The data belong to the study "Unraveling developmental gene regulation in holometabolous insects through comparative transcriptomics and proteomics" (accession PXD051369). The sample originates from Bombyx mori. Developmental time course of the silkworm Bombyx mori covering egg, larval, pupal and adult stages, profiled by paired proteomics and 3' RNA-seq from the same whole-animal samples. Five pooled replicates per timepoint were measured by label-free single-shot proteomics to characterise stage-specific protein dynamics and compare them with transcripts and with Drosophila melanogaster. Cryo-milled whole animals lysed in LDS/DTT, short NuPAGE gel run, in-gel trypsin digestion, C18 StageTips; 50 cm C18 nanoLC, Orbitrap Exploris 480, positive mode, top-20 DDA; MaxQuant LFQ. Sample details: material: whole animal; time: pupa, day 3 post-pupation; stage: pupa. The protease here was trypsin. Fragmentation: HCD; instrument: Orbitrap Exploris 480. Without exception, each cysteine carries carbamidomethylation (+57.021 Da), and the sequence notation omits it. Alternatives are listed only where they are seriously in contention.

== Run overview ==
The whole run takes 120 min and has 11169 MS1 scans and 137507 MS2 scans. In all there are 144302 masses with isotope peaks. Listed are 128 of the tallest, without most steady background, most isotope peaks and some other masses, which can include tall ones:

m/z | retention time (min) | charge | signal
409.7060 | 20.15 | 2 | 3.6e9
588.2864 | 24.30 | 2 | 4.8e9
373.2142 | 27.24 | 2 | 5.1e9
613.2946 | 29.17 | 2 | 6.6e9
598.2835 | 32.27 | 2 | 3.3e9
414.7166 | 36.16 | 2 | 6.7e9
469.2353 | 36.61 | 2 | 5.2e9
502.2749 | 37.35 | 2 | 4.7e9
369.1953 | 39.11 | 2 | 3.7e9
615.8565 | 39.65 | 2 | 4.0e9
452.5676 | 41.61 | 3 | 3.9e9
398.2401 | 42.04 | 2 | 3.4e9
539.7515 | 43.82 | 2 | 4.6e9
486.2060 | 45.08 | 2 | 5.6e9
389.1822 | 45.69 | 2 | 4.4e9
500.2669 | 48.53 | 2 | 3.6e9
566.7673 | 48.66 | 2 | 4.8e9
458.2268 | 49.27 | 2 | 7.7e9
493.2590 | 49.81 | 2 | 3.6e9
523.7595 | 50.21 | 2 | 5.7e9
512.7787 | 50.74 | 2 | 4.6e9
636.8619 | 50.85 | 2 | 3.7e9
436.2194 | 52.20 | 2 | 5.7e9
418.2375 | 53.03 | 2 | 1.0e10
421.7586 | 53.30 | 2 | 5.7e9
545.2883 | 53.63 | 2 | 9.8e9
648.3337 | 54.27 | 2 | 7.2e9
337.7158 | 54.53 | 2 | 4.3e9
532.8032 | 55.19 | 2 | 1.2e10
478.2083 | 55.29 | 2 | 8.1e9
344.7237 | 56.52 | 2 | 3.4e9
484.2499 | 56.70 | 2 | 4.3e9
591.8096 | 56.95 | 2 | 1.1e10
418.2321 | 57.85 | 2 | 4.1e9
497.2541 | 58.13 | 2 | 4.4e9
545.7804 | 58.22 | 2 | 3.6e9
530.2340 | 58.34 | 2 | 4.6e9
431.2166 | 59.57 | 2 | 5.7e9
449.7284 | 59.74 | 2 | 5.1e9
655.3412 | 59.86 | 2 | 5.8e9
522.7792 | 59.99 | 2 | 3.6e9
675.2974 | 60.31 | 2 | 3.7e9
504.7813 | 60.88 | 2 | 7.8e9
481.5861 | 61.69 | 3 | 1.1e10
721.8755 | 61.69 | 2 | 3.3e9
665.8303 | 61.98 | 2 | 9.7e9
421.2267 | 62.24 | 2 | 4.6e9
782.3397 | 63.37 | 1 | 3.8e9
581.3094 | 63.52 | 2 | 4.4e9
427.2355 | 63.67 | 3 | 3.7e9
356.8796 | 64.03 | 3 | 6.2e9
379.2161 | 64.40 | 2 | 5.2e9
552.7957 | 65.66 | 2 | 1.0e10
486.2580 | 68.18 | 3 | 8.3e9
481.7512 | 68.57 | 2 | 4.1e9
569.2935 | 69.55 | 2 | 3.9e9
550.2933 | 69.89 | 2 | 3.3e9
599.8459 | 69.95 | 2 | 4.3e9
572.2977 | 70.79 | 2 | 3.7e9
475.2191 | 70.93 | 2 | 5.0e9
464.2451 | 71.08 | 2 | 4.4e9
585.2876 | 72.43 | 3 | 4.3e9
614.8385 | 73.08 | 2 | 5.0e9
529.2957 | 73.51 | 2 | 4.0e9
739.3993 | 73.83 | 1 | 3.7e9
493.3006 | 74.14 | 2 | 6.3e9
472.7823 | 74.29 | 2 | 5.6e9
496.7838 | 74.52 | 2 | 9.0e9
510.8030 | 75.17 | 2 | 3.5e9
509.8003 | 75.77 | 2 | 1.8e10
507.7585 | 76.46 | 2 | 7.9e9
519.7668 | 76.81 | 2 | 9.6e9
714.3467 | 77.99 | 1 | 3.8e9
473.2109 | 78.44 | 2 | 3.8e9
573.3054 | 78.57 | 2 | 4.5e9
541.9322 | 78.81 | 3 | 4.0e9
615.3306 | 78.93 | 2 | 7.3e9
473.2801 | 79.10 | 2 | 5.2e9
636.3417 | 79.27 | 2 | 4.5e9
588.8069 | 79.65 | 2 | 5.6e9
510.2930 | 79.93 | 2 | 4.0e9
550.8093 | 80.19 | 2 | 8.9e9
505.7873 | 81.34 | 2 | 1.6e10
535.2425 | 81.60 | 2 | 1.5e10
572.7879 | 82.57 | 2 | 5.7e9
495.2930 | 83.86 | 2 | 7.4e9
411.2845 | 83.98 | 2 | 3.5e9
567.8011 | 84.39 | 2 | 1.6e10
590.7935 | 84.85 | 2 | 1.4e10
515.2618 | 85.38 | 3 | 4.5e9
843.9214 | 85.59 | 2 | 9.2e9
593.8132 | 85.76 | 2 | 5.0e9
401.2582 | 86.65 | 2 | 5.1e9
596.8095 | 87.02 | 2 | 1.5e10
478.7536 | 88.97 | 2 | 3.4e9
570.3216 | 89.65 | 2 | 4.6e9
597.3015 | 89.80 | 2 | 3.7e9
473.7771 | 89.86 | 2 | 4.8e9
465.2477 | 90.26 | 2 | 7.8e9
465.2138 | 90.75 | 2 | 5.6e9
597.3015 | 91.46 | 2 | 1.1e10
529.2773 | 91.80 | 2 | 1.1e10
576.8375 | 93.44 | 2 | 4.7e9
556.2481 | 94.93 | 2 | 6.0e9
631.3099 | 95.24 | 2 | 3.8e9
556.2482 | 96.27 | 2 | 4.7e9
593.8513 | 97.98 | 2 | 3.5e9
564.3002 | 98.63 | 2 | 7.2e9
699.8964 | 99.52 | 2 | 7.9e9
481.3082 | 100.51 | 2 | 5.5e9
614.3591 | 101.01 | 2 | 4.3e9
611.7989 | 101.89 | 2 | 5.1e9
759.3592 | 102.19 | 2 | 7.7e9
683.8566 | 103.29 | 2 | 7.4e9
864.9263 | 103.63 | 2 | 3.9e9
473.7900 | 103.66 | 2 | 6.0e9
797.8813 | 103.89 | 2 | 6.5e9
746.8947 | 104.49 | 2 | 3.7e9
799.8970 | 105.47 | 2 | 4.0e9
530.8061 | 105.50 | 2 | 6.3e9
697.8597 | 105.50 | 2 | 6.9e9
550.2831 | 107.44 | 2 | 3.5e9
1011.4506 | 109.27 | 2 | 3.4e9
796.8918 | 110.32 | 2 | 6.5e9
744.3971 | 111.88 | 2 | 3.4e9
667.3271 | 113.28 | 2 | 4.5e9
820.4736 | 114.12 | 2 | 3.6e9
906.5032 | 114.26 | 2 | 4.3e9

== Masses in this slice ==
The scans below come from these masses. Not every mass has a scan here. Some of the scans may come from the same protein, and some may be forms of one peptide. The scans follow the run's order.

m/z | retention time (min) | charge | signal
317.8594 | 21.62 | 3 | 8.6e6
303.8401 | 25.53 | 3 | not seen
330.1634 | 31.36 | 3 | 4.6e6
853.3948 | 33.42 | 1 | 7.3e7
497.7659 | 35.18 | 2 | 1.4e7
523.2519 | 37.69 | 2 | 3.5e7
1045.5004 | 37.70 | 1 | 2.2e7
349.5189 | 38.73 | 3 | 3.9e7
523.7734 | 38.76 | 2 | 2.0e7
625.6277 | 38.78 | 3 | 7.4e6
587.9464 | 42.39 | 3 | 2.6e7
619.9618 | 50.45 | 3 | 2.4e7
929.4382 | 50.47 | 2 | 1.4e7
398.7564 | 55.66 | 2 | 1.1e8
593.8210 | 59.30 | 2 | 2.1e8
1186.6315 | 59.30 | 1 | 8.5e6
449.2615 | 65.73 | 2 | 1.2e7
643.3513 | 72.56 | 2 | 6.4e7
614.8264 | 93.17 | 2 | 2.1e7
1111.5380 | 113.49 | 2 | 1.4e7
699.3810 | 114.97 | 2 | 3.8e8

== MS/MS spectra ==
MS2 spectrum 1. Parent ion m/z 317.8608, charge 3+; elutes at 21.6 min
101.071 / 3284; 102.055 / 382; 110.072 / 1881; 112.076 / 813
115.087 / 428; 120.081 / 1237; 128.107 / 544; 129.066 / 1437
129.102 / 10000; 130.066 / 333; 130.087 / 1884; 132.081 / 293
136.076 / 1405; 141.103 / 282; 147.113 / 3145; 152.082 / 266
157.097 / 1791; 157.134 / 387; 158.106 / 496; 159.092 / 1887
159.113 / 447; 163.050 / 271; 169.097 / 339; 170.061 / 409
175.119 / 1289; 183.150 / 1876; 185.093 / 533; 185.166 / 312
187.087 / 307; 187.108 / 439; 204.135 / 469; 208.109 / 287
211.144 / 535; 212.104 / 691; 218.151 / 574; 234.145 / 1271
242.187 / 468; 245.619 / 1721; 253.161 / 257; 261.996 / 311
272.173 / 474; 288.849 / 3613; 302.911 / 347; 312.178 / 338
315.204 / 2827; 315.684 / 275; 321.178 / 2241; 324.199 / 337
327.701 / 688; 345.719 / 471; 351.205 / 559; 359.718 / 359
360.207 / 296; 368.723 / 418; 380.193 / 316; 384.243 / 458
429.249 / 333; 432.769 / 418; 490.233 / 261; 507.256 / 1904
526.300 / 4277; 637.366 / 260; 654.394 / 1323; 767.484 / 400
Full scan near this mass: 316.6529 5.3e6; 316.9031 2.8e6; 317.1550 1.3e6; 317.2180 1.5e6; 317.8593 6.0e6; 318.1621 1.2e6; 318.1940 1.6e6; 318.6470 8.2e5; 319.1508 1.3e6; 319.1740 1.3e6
Peak annotations:
- 129.10: y1-H2O
- 526.30: y5
- 288.85: y8+++
- 147.11: y1
- 315.20: y3
- 130.09: y1-NH3
- 157.10: a2
- 654.39: y6
- 327.70: y6++
- 218.15: y2
- 185.09: b2
- 158.11: y3++
- 384.24: y7++
- 432.77: y8++
- 767.48: y7
- 429.25: y4
- 380.19: internal PNPA
- 637.37: b6
- 253.16: b5-H2O++
Rank 1: SPIKPNPAK
Confidence: 0.99

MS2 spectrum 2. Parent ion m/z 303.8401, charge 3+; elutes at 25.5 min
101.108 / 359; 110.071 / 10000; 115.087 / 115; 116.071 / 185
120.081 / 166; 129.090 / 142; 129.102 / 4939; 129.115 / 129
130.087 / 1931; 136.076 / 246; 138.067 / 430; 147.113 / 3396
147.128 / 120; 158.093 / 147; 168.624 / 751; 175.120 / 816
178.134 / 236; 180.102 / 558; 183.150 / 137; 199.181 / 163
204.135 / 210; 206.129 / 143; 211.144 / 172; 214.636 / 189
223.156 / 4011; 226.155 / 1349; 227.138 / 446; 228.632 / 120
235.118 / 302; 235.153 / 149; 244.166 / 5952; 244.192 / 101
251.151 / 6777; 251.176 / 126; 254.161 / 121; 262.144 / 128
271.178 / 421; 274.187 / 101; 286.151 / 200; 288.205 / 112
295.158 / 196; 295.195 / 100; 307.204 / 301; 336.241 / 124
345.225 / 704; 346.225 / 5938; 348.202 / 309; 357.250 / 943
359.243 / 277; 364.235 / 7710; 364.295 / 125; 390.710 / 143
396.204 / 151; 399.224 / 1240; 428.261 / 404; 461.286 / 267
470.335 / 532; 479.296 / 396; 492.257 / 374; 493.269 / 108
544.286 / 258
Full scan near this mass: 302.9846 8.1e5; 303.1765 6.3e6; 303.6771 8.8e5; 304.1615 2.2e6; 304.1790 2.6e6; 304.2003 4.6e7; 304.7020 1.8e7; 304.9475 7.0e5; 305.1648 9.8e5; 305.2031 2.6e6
Peak annotations:
- 110.07: imm(H)
- 251.15: b2
- 223.16: a2
- 175.12: y1
- 271.18: y2-NH3
- 359.24: y3
- 136.08: imm(Y)
- 396.20: b3-H2O
- 158.09: y1-NH3
- 129.12: imm(R)
- 288.21: y2
Rank 1: HLYHAIR
Confidence: 0.50
Could also be: EPDPILPK picked at isotope +1 (0.10); anything else (0.40)
Another sequence also explains some of the peaks.

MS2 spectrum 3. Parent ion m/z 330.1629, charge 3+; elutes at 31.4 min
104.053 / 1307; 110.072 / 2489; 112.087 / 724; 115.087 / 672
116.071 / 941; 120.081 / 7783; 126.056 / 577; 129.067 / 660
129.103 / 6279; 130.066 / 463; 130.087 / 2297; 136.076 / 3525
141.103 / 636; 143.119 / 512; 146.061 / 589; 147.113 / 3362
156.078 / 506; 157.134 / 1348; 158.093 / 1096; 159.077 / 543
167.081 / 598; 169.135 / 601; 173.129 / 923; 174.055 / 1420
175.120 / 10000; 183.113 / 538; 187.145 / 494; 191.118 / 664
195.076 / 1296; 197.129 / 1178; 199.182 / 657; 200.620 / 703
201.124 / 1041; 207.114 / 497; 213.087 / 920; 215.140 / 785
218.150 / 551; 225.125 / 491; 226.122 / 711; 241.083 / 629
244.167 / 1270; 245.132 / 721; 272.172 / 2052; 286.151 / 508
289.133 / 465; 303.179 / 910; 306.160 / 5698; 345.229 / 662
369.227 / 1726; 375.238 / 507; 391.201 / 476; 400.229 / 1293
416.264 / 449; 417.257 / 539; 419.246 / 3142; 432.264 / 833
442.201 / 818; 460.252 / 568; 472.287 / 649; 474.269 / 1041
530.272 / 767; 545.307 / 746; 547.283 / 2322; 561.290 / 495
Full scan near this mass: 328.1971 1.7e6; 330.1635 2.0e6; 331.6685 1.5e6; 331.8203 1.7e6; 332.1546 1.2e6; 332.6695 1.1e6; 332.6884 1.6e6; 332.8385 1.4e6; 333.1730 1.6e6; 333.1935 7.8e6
Peak annotations: -
Rank 1: no peptide assigned

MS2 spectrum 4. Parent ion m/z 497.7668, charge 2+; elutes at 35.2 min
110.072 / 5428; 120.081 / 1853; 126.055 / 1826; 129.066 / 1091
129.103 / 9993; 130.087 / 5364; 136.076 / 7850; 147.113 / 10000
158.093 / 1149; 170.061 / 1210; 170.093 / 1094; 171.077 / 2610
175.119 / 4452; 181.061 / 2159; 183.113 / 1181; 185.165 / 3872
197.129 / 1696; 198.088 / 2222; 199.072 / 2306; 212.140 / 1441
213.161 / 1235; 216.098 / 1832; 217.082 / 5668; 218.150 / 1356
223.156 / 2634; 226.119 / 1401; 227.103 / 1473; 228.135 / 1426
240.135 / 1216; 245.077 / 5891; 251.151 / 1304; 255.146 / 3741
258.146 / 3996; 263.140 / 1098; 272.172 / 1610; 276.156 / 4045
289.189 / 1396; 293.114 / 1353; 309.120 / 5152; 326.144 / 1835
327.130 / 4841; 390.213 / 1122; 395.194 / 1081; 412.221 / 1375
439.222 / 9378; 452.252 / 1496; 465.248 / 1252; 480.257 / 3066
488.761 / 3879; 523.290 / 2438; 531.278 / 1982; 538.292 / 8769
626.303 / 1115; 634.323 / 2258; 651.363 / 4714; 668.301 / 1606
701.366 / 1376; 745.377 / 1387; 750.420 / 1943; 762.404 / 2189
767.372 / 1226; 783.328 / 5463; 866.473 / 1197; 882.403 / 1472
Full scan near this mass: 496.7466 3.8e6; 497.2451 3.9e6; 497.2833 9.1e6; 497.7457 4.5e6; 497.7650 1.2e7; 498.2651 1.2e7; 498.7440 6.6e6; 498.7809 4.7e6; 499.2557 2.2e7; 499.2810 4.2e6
Peak annotations:
- 147.11: y1
- 129.10: y1-H2O
- 439.22: y3
- 538.29: y4
- 136.08: imm(Y)
- 130.09: y1-NH3
- 327.13: b3-NH3
- 651.36: y5
- 276.16: y2
- 258.15: y2-H2O
- 488.76: precursor-H2O++
- 185.17: internal IV-CO
- 199.07: b2-NH3
- 198.09: b2-H2O
- 762.40: y6-NH3
- 326.14: b3-H2O
- 216.10: b2
- 701.37: b6-H2O
- 293.11: internal YE
- 213.16: internal IV
- 866.47: y7
- 390.21: y6++
- 263.14: internal VY
Rank 1: QSQIVYEK
Confidence: 0.99

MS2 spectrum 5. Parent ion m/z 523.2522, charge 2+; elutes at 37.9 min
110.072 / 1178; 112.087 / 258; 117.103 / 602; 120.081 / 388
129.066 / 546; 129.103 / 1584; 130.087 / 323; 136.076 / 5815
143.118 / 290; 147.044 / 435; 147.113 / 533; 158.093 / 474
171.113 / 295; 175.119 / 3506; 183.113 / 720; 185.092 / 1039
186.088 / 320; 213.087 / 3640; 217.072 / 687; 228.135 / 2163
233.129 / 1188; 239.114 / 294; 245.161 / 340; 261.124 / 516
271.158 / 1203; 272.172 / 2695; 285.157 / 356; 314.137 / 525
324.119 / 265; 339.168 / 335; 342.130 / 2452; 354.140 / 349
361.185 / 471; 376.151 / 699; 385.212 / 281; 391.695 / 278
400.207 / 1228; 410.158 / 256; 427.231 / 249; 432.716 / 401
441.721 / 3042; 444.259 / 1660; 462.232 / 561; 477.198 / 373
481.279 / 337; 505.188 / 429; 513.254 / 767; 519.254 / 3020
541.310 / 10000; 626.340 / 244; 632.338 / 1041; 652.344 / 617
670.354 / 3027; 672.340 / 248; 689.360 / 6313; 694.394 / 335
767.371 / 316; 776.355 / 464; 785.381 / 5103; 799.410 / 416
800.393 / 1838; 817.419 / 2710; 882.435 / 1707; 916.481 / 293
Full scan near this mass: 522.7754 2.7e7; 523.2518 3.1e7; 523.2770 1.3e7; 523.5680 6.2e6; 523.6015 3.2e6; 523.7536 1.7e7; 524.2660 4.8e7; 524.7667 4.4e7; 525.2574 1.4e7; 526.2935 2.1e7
Peak annotations:
- 541.31: y5
- 136.08: imm(Y)
- 785.38: y7
- 213.09: internal PD
- 175.12: y1
- 441.72: y8++
- 670.35: y6
- 342.13: internal PDE
- 882.44: y8
- 444.26: y4
- 271.16: y5++
- 233.13: a2
- 185.09: internal PD-CO
- 376.15: b3
- 652.34: y6-H2O
- 261.12: b2
- 158.09: y1-NH3
- 432.72: y8-H2O++
- 767.37: y7-H2O
- 324.12: internal PDE-H2O
- 112.09: imm(R-NH3)
- 427.23: y4-NH3
Rank 1: YPDEPPTAR
Confidence: 0.99
Apparently also in the isolation window: GAVQGLGTADR (2+, m/z 522.78): b2 129.07, b3 228.14, y3 361.19, y4 462.23, y5 519.25, y6 632.34, y7 689.36, y8 817.42, y9 916.48

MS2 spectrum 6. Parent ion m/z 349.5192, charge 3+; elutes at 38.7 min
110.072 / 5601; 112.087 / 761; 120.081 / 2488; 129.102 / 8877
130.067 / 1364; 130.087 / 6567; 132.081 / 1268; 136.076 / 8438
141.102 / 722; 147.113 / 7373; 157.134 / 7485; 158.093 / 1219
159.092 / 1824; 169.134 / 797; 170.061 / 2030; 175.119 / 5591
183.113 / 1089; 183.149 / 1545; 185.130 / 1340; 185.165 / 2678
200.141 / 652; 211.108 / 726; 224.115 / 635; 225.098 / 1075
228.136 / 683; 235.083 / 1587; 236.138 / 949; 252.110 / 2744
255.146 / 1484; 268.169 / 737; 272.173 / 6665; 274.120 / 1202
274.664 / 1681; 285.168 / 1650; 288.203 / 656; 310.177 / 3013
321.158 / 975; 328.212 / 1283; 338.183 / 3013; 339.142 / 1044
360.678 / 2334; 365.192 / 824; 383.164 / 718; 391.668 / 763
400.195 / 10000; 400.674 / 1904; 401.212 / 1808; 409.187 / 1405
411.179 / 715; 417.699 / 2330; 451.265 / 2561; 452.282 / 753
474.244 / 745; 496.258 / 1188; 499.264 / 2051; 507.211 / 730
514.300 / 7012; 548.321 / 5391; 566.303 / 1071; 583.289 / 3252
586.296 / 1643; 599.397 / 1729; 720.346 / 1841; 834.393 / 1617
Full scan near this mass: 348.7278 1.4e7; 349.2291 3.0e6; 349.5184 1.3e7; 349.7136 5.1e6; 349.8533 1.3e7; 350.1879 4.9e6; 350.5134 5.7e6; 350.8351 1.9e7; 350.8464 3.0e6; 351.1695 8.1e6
Peak annotations:
- 129.10: y1-H2O
- 136.08: imm(Y)
- 147.11: y1
- 130.09: y1-NH3
- 110.07: imm(H)
- 583.29: y4
- 310.18: y2
- 185.17: a2
- 360.68: y5++
- 417.70: y6++
- 720.35: y5
- 159.09: imm(W)
- 834.39: y6
- 409.19: y6-NH3++
- 496.26: y3
- 339.14: internal NHS
- 365.19: internal INH
- 474.24: y7++
- 411.18: internal HSW
Rank 1: VINHSWYK
Confidence: 0.99

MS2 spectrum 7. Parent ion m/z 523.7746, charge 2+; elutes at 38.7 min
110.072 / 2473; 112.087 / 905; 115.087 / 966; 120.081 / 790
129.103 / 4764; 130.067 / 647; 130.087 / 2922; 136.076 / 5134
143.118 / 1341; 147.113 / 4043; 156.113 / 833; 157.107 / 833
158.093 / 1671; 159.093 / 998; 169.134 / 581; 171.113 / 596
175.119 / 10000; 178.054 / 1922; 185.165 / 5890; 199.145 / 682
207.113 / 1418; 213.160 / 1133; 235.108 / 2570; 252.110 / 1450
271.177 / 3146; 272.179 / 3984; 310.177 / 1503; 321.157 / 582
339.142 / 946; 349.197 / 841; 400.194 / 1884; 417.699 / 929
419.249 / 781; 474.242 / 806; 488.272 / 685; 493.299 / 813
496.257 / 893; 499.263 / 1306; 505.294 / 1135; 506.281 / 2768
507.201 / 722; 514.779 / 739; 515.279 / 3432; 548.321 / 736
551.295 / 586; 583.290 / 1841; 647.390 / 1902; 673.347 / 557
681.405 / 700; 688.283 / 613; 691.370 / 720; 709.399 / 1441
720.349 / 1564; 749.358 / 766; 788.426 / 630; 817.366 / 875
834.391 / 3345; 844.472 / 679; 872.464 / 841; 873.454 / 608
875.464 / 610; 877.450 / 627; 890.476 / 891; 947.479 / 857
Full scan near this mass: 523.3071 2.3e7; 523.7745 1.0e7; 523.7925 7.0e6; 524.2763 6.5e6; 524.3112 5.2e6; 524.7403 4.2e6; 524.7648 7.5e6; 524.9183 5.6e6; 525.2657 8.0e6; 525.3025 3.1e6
Same neutral mass as scan 6, in a different charge state and at about the same time. The peaks in common include that scan's y1, y2, y3, y4, y5, y6, y6++ and y7++.
Peak annotations:
- 185.17: a2
- 136.08: imm(Y)
- 129.10: y1-H2O
- 147.11: y1
- 834.39: y6
- 130.09: y1-NH3
- 110.07: imm(H)
- 583.29: y4
- 720.35: y5
- 310.18: y2
- 213.16: b2
- 159.09: imm(W)
- 339.14: internal NHS
- 417.70: y6++
- 496.26: y3
- 817.37: y6-NH3
- 947.48: y7
- 474.24: y7++
- 551.30: b5
Rank 1: VINHSWYK
Confidence: 0.99
Apparently also in the isolation window: RQDVPIYR (2+, m/z 523.79): y1 175.12, b3 400.19, b4 499.26, y4 548.32, y5 647.39, b6 709.40, b7 872.46, y7 890.48

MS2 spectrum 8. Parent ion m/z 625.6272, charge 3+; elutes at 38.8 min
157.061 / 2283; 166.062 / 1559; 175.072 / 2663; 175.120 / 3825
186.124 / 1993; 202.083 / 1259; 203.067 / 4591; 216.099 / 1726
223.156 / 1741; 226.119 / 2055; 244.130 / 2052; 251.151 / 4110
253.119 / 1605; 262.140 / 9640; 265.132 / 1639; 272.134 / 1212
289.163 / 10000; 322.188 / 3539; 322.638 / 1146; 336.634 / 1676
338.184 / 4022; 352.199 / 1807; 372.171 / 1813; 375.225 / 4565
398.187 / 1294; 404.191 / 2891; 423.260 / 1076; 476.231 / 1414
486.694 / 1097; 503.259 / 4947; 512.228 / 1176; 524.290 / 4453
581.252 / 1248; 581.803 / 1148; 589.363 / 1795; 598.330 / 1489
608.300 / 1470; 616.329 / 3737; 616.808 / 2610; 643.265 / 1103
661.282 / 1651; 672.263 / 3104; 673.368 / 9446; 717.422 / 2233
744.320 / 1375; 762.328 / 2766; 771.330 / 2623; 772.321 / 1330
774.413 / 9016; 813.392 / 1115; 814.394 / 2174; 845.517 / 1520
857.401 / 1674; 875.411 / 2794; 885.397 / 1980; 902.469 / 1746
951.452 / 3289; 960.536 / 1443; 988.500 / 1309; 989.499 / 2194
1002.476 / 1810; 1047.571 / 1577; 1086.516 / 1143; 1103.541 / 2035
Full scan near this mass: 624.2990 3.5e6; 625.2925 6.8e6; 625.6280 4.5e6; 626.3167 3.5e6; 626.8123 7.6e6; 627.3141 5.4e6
Peak annotations:
- 289.16: y2
- 673.37: y6
- 774.41: y7
- 503.26: y4
- 251.15: b2
- 175.12: y1
- 672.26: b5
- 404.19: y3
- 771.33: b6
- 989.50: y9
- 1103.54: y10
- 902.47: y8
- 223.16: a2
- 216.10: internal SQ
- 336.63: b5++
- 598.33: y5-H2O
- 398.19: b3
- 202.08: internal NS
- 272.13: y2-NH3
- 512.23: b4
- 1086.52: y10-NH3
Rank 1: IHM(ox)NCVNSQTGLVDNR picked at isotope +1
Confidence: 0.99

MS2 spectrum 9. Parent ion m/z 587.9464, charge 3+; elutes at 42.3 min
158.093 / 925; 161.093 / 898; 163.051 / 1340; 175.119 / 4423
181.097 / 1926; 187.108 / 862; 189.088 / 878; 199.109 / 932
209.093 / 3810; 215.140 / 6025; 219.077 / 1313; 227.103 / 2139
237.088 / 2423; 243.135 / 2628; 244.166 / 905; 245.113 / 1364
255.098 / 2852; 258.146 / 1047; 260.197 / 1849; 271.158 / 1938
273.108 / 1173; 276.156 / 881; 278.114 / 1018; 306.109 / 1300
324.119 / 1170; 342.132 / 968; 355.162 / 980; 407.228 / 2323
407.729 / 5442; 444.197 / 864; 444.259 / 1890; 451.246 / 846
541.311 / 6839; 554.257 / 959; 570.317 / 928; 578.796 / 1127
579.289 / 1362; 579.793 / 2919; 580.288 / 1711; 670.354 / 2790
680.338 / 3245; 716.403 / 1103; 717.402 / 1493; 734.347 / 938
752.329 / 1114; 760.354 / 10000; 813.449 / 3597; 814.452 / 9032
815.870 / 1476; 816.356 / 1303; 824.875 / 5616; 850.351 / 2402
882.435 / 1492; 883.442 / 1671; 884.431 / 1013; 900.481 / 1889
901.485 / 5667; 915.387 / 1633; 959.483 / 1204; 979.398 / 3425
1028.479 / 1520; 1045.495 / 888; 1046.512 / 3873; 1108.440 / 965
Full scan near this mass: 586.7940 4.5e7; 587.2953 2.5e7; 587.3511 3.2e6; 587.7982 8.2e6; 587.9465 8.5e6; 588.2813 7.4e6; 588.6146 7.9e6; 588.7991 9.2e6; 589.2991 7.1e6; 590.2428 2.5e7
Against scan 5, the neutral mass is about 716.33 Da heavier. The peaks in common include that scan's y1, y4, y5, y5++, y6 and y8.
Peak annotations:
- 760.35: y13++
- 541.31: y5
- 215.14: a2
- 824.88: y14++
- 175.12: y1
- 680.34: y12++
- 670.35: y6
- 243.14: b2
- 271.16: y5++
- 444.26: y4
- 883.44: y8 isotope
- 1028.48: y9-NH3
- 882.44: y8
- 815.87: y14-H2O++
- 816.36: y14-NH3++
- 324.12: internal PDE-H2O
- 342.13: internal PDE
- 158.09: y1-NH3
- 1045.50: y9
Rank 1: IECGTRYPDEPPTAR
Confidence: 0.99

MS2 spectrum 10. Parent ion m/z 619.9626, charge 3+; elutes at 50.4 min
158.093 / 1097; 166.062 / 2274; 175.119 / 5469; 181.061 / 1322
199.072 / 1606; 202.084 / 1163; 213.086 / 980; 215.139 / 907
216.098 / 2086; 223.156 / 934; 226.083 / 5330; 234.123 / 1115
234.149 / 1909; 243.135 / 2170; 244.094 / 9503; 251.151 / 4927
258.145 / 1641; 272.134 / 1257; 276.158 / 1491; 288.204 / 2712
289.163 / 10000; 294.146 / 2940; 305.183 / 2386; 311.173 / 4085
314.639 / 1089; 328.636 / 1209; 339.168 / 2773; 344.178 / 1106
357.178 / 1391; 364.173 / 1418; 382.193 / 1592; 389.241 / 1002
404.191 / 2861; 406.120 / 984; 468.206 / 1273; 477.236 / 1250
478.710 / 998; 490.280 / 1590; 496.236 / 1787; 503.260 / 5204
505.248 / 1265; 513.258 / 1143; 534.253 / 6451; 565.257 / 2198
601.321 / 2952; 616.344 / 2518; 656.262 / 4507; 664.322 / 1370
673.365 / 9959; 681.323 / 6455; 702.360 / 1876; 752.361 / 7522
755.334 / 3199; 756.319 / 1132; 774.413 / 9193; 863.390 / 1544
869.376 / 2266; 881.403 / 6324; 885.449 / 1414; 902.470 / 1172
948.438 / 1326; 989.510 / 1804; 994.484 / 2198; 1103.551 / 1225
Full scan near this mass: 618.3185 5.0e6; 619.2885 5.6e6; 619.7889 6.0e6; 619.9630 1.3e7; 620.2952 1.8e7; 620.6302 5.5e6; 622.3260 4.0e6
Peak annotations:
- 289.16: y2
- 673.37: y6
- 774.41: y7
- 175.12: y1
- 503.26: y4
- 251.15: b2
- 656.26: b5
- 755.33: b6
- 404.19: y3
- 616.34: y5
- 869.38: b7
- 216.10: internal SQ
- 989.51: y9
- 496.24: b4
- 382.19: b3
- 885.45: y8-NH3
- 272.13: y2-NH3
- 1103.55: y10
- 328.64: b5++
- 902.47: y8
- 202.08: internal NS
- 158.09: y1-NH3
- 478.71: b8++
- 406.12: internal MNC
- 223.16: a2
Rank 1: IHMNCVNSQTGLVDNR
Confidence: 0.99
Apparently also in the isolation window: ENIEAFGGDASK (2+, m/z 619.29): b2 244.09, y3 305.18, b3 357.18, y6 534.25, y7 681.32, y8 752.36, y9 881.40, y10 994.48

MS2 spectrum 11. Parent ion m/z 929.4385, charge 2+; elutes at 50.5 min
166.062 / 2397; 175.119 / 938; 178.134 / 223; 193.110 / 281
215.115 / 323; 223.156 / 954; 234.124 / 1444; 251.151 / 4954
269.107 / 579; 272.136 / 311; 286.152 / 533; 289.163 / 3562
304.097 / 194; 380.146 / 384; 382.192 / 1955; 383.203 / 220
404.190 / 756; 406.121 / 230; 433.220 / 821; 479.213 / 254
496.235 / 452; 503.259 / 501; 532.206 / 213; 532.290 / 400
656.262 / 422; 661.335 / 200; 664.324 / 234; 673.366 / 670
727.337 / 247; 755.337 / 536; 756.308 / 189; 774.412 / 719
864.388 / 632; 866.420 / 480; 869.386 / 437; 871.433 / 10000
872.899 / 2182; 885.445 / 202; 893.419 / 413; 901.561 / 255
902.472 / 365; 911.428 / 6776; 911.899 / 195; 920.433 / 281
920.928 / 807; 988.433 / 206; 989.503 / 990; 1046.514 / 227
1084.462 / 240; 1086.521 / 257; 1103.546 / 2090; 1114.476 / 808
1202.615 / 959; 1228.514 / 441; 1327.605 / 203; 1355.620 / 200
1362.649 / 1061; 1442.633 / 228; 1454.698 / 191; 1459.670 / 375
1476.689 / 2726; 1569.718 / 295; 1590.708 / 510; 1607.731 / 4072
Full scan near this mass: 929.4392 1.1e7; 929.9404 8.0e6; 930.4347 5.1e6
Same neutral mass as scan 10, in a different charge state and at about the same time. Recurring here: that scan's y2, y3, y4, y6, y7, y8, y9 and y10.
Peak annotations:
- 251.15: b2
- 1607.73: y14
- 289.16: y2
- 1476.69: y13
- 872.90: y15++
- 1103.55: y10
- 382.19: b3
- 1362.65: y12
- 989.50: y9
- 1202.62: y11
- 223.16: a2
- 175.12: y1
- 920.93: precursor-NH3++
- 404.19: y3
- 774.41: y7
- 673.37: y6
- 864.39: y15-NH3++
- 269.11: internal HM
- 755.34: b6
- 1590.71: y14-NH3
- 503.26: y4
- 496.24: b4
- 869.39: b7
- 656.26: b5
- 1459.67: y13-NH3
- 902.47: y8
- 272.14: y2-NH3
- 1569.72: b14
- 920.43: precursor-H2O++
- 1086.52: y10-NH3
- 479.21: b4-NH3
- 727.34: a6
- 1084.46: b9
- 406.12: internal MNC
- 885.45: y8-NH3
- 1355.62: b12
- 1454.70: b13
Rank 1: IHMNCVNSQTGLVDNR
Confidence: 0.99

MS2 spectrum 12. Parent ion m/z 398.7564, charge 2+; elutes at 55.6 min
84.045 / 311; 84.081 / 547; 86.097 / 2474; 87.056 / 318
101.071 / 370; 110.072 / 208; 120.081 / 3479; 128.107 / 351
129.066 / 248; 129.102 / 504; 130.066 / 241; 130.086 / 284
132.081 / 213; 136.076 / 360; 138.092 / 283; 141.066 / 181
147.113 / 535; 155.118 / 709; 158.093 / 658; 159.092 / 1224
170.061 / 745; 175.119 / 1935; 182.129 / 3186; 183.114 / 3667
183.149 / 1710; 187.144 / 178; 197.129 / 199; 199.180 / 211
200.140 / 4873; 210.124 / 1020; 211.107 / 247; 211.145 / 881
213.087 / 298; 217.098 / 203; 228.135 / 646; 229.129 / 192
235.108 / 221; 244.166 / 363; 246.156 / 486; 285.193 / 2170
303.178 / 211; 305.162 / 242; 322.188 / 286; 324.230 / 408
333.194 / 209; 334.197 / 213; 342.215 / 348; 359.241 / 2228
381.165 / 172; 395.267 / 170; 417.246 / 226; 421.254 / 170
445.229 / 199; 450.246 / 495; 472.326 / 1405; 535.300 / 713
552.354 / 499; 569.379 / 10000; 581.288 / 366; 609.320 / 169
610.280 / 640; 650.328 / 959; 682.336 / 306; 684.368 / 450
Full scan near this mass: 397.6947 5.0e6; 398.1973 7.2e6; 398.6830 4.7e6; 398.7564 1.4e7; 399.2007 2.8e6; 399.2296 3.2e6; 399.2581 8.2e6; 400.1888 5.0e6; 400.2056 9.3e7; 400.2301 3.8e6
Peak annotations:
- 569.38: y5
- 200.14: a2
- 86.10: imm(L/I)
- 359.24: y3
- 285.19: y5++
- 175.12: y1
- 183.15: internal PI-CO
- 472.33: y4
- 210.12: b2-H2O
- 211.15: internal PI
- 158.09: y1-NH3
- 228.14: b2
- 552.35: y5-NH3
- 246.16: y2
- 324.23: internal PIL
- 101.07: a1
- 342.22: y3-NH3
- 84.05: imm(Q-NH3)
- 211.11: b2-NH3
- 197.13: internal VP
- 229.13: y2-NH3
- 395.27: internal PILA
Rank 1: QVPILAR
Confidence: 0.98

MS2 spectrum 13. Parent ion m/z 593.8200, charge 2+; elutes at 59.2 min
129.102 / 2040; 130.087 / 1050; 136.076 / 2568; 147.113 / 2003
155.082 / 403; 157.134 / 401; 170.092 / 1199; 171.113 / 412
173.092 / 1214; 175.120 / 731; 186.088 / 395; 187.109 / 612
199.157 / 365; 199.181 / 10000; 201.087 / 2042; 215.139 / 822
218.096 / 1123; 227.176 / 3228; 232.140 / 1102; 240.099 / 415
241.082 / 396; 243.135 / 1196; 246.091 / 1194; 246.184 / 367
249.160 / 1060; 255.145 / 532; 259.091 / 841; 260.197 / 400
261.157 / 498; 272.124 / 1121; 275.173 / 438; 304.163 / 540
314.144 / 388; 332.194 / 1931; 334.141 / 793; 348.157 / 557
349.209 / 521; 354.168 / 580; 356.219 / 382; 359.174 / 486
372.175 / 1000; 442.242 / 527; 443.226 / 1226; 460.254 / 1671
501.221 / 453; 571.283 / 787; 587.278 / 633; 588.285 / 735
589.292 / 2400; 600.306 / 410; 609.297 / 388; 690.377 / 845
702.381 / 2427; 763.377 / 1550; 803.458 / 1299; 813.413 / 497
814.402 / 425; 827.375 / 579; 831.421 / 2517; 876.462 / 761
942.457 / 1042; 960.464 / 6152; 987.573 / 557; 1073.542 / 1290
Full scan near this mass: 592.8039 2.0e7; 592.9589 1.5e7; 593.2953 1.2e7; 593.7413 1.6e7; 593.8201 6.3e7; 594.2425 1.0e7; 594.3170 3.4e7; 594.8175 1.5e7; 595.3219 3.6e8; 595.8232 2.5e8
Peak annotations:
- 199.18: a2
- 960.46: y8
- 227.18: b2
- 831.42: y7
- 702.38: y6
- 589.29: y5
- 129.10: y1-H2O
- 147.11: y1
- 332.19: y3
- 460.25: y4
- 1073.54: y9
- 443.23: y4-NH3
- 243.14: internal LE
- 130.09: y1-NH3
- 942.46: y8-H2O
- 372.18: internal LEE
- 259.09: internal EE
- 215.14: internal LE-CO
- 571.28: y5-H2O
- 354.17: internal LEE-H2O
- 442.24: y4-H2O
- 813.41: y7-H2O
- 501.22: internal EELE
- 275.17: y2
- 814.40: y7-NH3
- 241.08: internal EE-H2O
- 186.09: internal QG
- 314.14: internal QGQ
- 356.22: b3
Rank 1: LLEELEQGQK
Confidence: 0.99

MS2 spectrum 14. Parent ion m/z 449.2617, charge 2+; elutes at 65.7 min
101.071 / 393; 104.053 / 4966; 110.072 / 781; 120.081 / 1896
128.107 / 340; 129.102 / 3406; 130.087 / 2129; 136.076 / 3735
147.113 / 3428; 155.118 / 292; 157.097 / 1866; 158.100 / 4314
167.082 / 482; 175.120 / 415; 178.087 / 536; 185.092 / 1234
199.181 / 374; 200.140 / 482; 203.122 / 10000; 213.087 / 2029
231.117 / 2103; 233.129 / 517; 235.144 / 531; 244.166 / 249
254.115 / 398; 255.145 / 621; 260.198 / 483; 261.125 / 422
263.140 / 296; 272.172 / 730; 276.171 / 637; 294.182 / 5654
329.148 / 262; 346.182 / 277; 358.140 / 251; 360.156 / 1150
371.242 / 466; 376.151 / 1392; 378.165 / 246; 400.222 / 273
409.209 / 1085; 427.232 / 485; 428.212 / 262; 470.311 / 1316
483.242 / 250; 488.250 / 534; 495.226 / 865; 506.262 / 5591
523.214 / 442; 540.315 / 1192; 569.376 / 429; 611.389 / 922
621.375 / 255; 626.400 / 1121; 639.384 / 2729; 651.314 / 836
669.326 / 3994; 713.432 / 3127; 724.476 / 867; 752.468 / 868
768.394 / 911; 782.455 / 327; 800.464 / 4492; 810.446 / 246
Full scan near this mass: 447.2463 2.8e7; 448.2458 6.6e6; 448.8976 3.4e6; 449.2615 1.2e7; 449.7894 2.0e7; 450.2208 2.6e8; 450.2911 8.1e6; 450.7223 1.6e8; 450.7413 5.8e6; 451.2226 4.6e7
Peak annotations:
- 800.46: y8
- 713.43: y7
- 157.10: a2
- 470.31: y4
- 185.09: b2
- 626.40: y6
- 272.17: y2
- 255.15: y2-NH3
- 167.08: b2-H2O
- 371.24: y3
- 569.38: y5
- 175.12: y1
- 254.12: b3-H2O
- 782.46: y8-H2O
- 400.22: a5
- 428.21: b5
- 329.15: b4
Rank 1: PSSGVVVPR
Confidence: 0.99

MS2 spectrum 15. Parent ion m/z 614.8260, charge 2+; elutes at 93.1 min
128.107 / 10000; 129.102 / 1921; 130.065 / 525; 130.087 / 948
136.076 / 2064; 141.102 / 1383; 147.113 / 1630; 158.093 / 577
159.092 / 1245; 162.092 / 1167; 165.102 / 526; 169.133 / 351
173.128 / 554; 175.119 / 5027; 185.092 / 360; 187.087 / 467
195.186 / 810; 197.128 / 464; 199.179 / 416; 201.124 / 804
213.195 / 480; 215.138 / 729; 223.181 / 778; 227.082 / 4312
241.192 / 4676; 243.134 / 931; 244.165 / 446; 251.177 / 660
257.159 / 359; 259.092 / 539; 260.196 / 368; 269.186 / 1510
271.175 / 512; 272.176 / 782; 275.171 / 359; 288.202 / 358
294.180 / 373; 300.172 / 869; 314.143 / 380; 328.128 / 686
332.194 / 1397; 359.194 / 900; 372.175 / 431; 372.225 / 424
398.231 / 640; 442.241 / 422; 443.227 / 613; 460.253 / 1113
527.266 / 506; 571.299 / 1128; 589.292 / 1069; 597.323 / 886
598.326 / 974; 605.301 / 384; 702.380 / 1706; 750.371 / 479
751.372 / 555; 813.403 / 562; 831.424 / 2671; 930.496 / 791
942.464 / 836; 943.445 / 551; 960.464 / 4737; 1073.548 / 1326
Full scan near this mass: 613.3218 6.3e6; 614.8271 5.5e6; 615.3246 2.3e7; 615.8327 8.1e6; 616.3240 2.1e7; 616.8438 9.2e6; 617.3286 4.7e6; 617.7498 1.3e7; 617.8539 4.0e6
Compared with scan 13, the neutral mass is about 42.01 Da heavier. Shared peaks include scan 13's y2, y3, y4, y5, y6, y7, y8 and y9. Shifted by that mass: scan 13's b2 to 269.19, b3 to 398.23.
Peak annotations:
- 128.11: a1
- 960.46: y8
- 241.19: a2
- 831.42: y7
- 129.10: y1-H2O
- 702.38: y6
- 147.11: y1
- 269.19: b2
- 332.19: y3
- 1073.55: y9
- 460.25: y4
- 589.29: y5
- 130.09: y1-NH3
- 243.13: internal LE
- 942.46: y8-H2O
- 215.14: internal LE-CO
- 251.18: b2-H2O
- 398.23: b3
- 443.23: y4-NH3
- 813.40: y7-H2O
- 943.45: y8-NH3
- 259.09: internal EE
- 527.27: b4
- 372.18: internal LEE
- 442.24: y4-H2O
- 275.17: y2
- 257.16: y2-H2O
Rank 1: (ac)-LLEELEQGQK
Confidence: 0.80
Could also be: anything else (0.20)

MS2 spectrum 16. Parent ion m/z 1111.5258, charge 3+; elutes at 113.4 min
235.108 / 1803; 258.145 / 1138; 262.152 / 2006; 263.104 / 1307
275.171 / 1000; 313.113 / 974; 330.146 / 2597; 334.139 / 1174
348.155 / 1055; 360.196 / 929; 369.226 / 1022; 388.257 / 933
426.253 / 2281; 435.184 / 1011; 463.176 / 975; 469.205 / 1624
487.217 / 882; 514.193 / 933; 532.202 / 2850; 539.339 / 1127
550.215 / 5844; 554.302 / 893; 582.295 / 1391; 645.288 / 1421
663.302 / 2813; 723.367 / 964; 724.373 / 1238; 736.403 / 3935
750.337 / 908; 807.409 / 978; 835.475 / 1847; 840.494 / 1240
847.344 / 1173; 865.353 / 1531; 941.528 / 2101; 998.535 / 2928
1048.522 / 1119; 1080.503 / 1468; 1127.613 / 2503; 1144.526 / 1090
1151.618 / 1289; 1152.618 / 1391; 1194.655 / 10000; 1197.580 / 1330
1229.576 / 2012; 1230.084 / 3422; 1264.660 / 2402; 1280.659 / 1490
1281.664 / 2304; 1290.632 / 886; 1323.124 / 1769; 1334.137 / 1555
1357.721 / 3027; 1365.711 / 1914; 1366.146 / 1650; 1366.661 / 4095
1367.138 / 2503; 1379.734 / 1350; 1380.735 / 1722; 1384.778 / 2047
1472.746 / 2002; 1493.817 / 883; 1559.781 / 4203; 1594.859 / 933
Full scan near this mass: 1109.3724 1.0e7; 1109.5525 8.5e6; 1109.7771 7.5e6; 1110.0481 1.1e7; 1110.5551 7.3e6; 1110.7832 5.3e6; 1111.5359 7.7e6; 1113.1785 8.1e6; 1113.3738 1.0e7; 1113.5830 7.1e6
Peak annotations:
- 1230.08: y22++ isotope
- 1127.61: y10
- 1264.66: y11
- 426.25: y4
- 941.53: y9
- 1229.58: y22++
- 1365.71: y12
- 1366.15: y24++
- 469.21: b6-H2O
- 1334.14: y24-CH4SO++
- 582.30: b7-H2O
- 1197.58: y22-CH4SO++
- 840.49: y8
- 539.34: y5
- 1144.53: y20++
- 369.23: y3
- 487.22: b6
Rank 1: GVGDGTISWGLESDDDM(ox)TLTHWTGMIIGPPR picked at isotope +2
Confidence: 0.90

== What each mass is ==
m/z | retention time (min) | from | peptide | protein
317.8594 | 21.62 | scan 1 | SPIKPNPAK | 5-formyltetrahydrofolate cyclo-ligase (A0A8R2M4S6)
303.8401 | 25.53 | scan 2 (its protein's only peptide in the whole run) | HLYHAIR (only a guess) | Uncharacterized protein (A0A8R2DMS8), if the peptide is right (rests on one peptide)
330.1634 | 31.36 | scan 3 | not assigned | -
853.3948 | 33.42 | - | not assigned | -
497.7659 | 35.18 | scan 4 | QSQIVYEK | 5-formyltetrahydrofolate cyclo-ligase (A0A8R2M4S6)
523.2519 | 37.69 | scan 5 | YPDEPPTAR | UBC core domain-containing protein (A0A8R1WNF7)
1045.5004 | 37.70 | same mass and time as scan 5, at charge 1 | YPDEPPTAR | UBC core domain-containing protein (A0A8R1WNF7)
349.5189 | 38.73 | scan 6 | VINHSWYK | 5-formyltetrahydrofolate cyclo-ligase (A0A8R2M4S6)
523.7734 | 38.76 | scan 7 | VINHSWYK | 5-formyltetrahydrofolate cyclo-ligase (A0A8R2M4S6)
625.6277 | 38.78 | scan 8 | IHM(ox)NCVNSQTGLVDNR picked at isotope +1 | UBC core domain-containing protein (A0A8R1WNF7)
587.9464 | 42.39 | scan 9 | IECGTRYPDEPPTAR | UBC core domain-containing protein (A0A8R1WNF7)
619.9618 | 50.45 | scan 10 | IHMNCVNSQTGLVDNR | UBC core domain-containing protein (A0A8R1WNF7)
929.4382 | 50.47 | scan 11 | IHMNCVNSQTGLVDNR | UBC core domain-containing protein (A0A8R1WNF7)
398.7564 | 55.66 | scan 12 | QVPILAR | UBC core domain-containing protein (A0A8R1WNF7)
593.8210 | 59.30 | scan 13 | LLEELEQGQK | UBC core domain-containing protein (A0A8R1WNF7)
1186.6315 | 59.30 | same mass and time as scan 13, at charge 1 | LLEELEQGQK | UBC core domain-containing protein (A0A8R1WNF7)
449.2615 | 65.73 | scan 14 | PSSGVVVPR | UBC core domain-containing protein (A0A8R1WNF7)
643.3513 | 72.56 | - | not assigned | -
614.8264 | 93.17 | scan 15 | (ac)-LLEELEQGQK (uncertain) | UBC core domain-containing protein (A0A8R1WNF7), if the peptide is right
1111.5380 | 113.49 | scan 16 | GVGDGTISWGLESDDDM(ox)TLTHWTGMIIGPPR picked at isotope +2 | UBC core domain-containing protein (A0A8R1WNF7)
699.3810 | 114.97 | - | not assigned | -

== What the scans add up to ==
- Scans 1, 4, 6 and 7: 3 peptides of 5-formyltetrahydrofolate cyclo-ligase (A0A8R2M4S6). These scans cover residues 2-10 and 32-47 of its 196 residues.
- Scans 5, 8, 9, 10, 11, 12, 13, 14 and 16: 7 peptides of UBC core domain-containing protein (101743376, A0A8R1WNF7). These scans cover residues 4-12, 16-56, 68-82 and 87-109 of its 144 residues. Scan 15 may belong here too.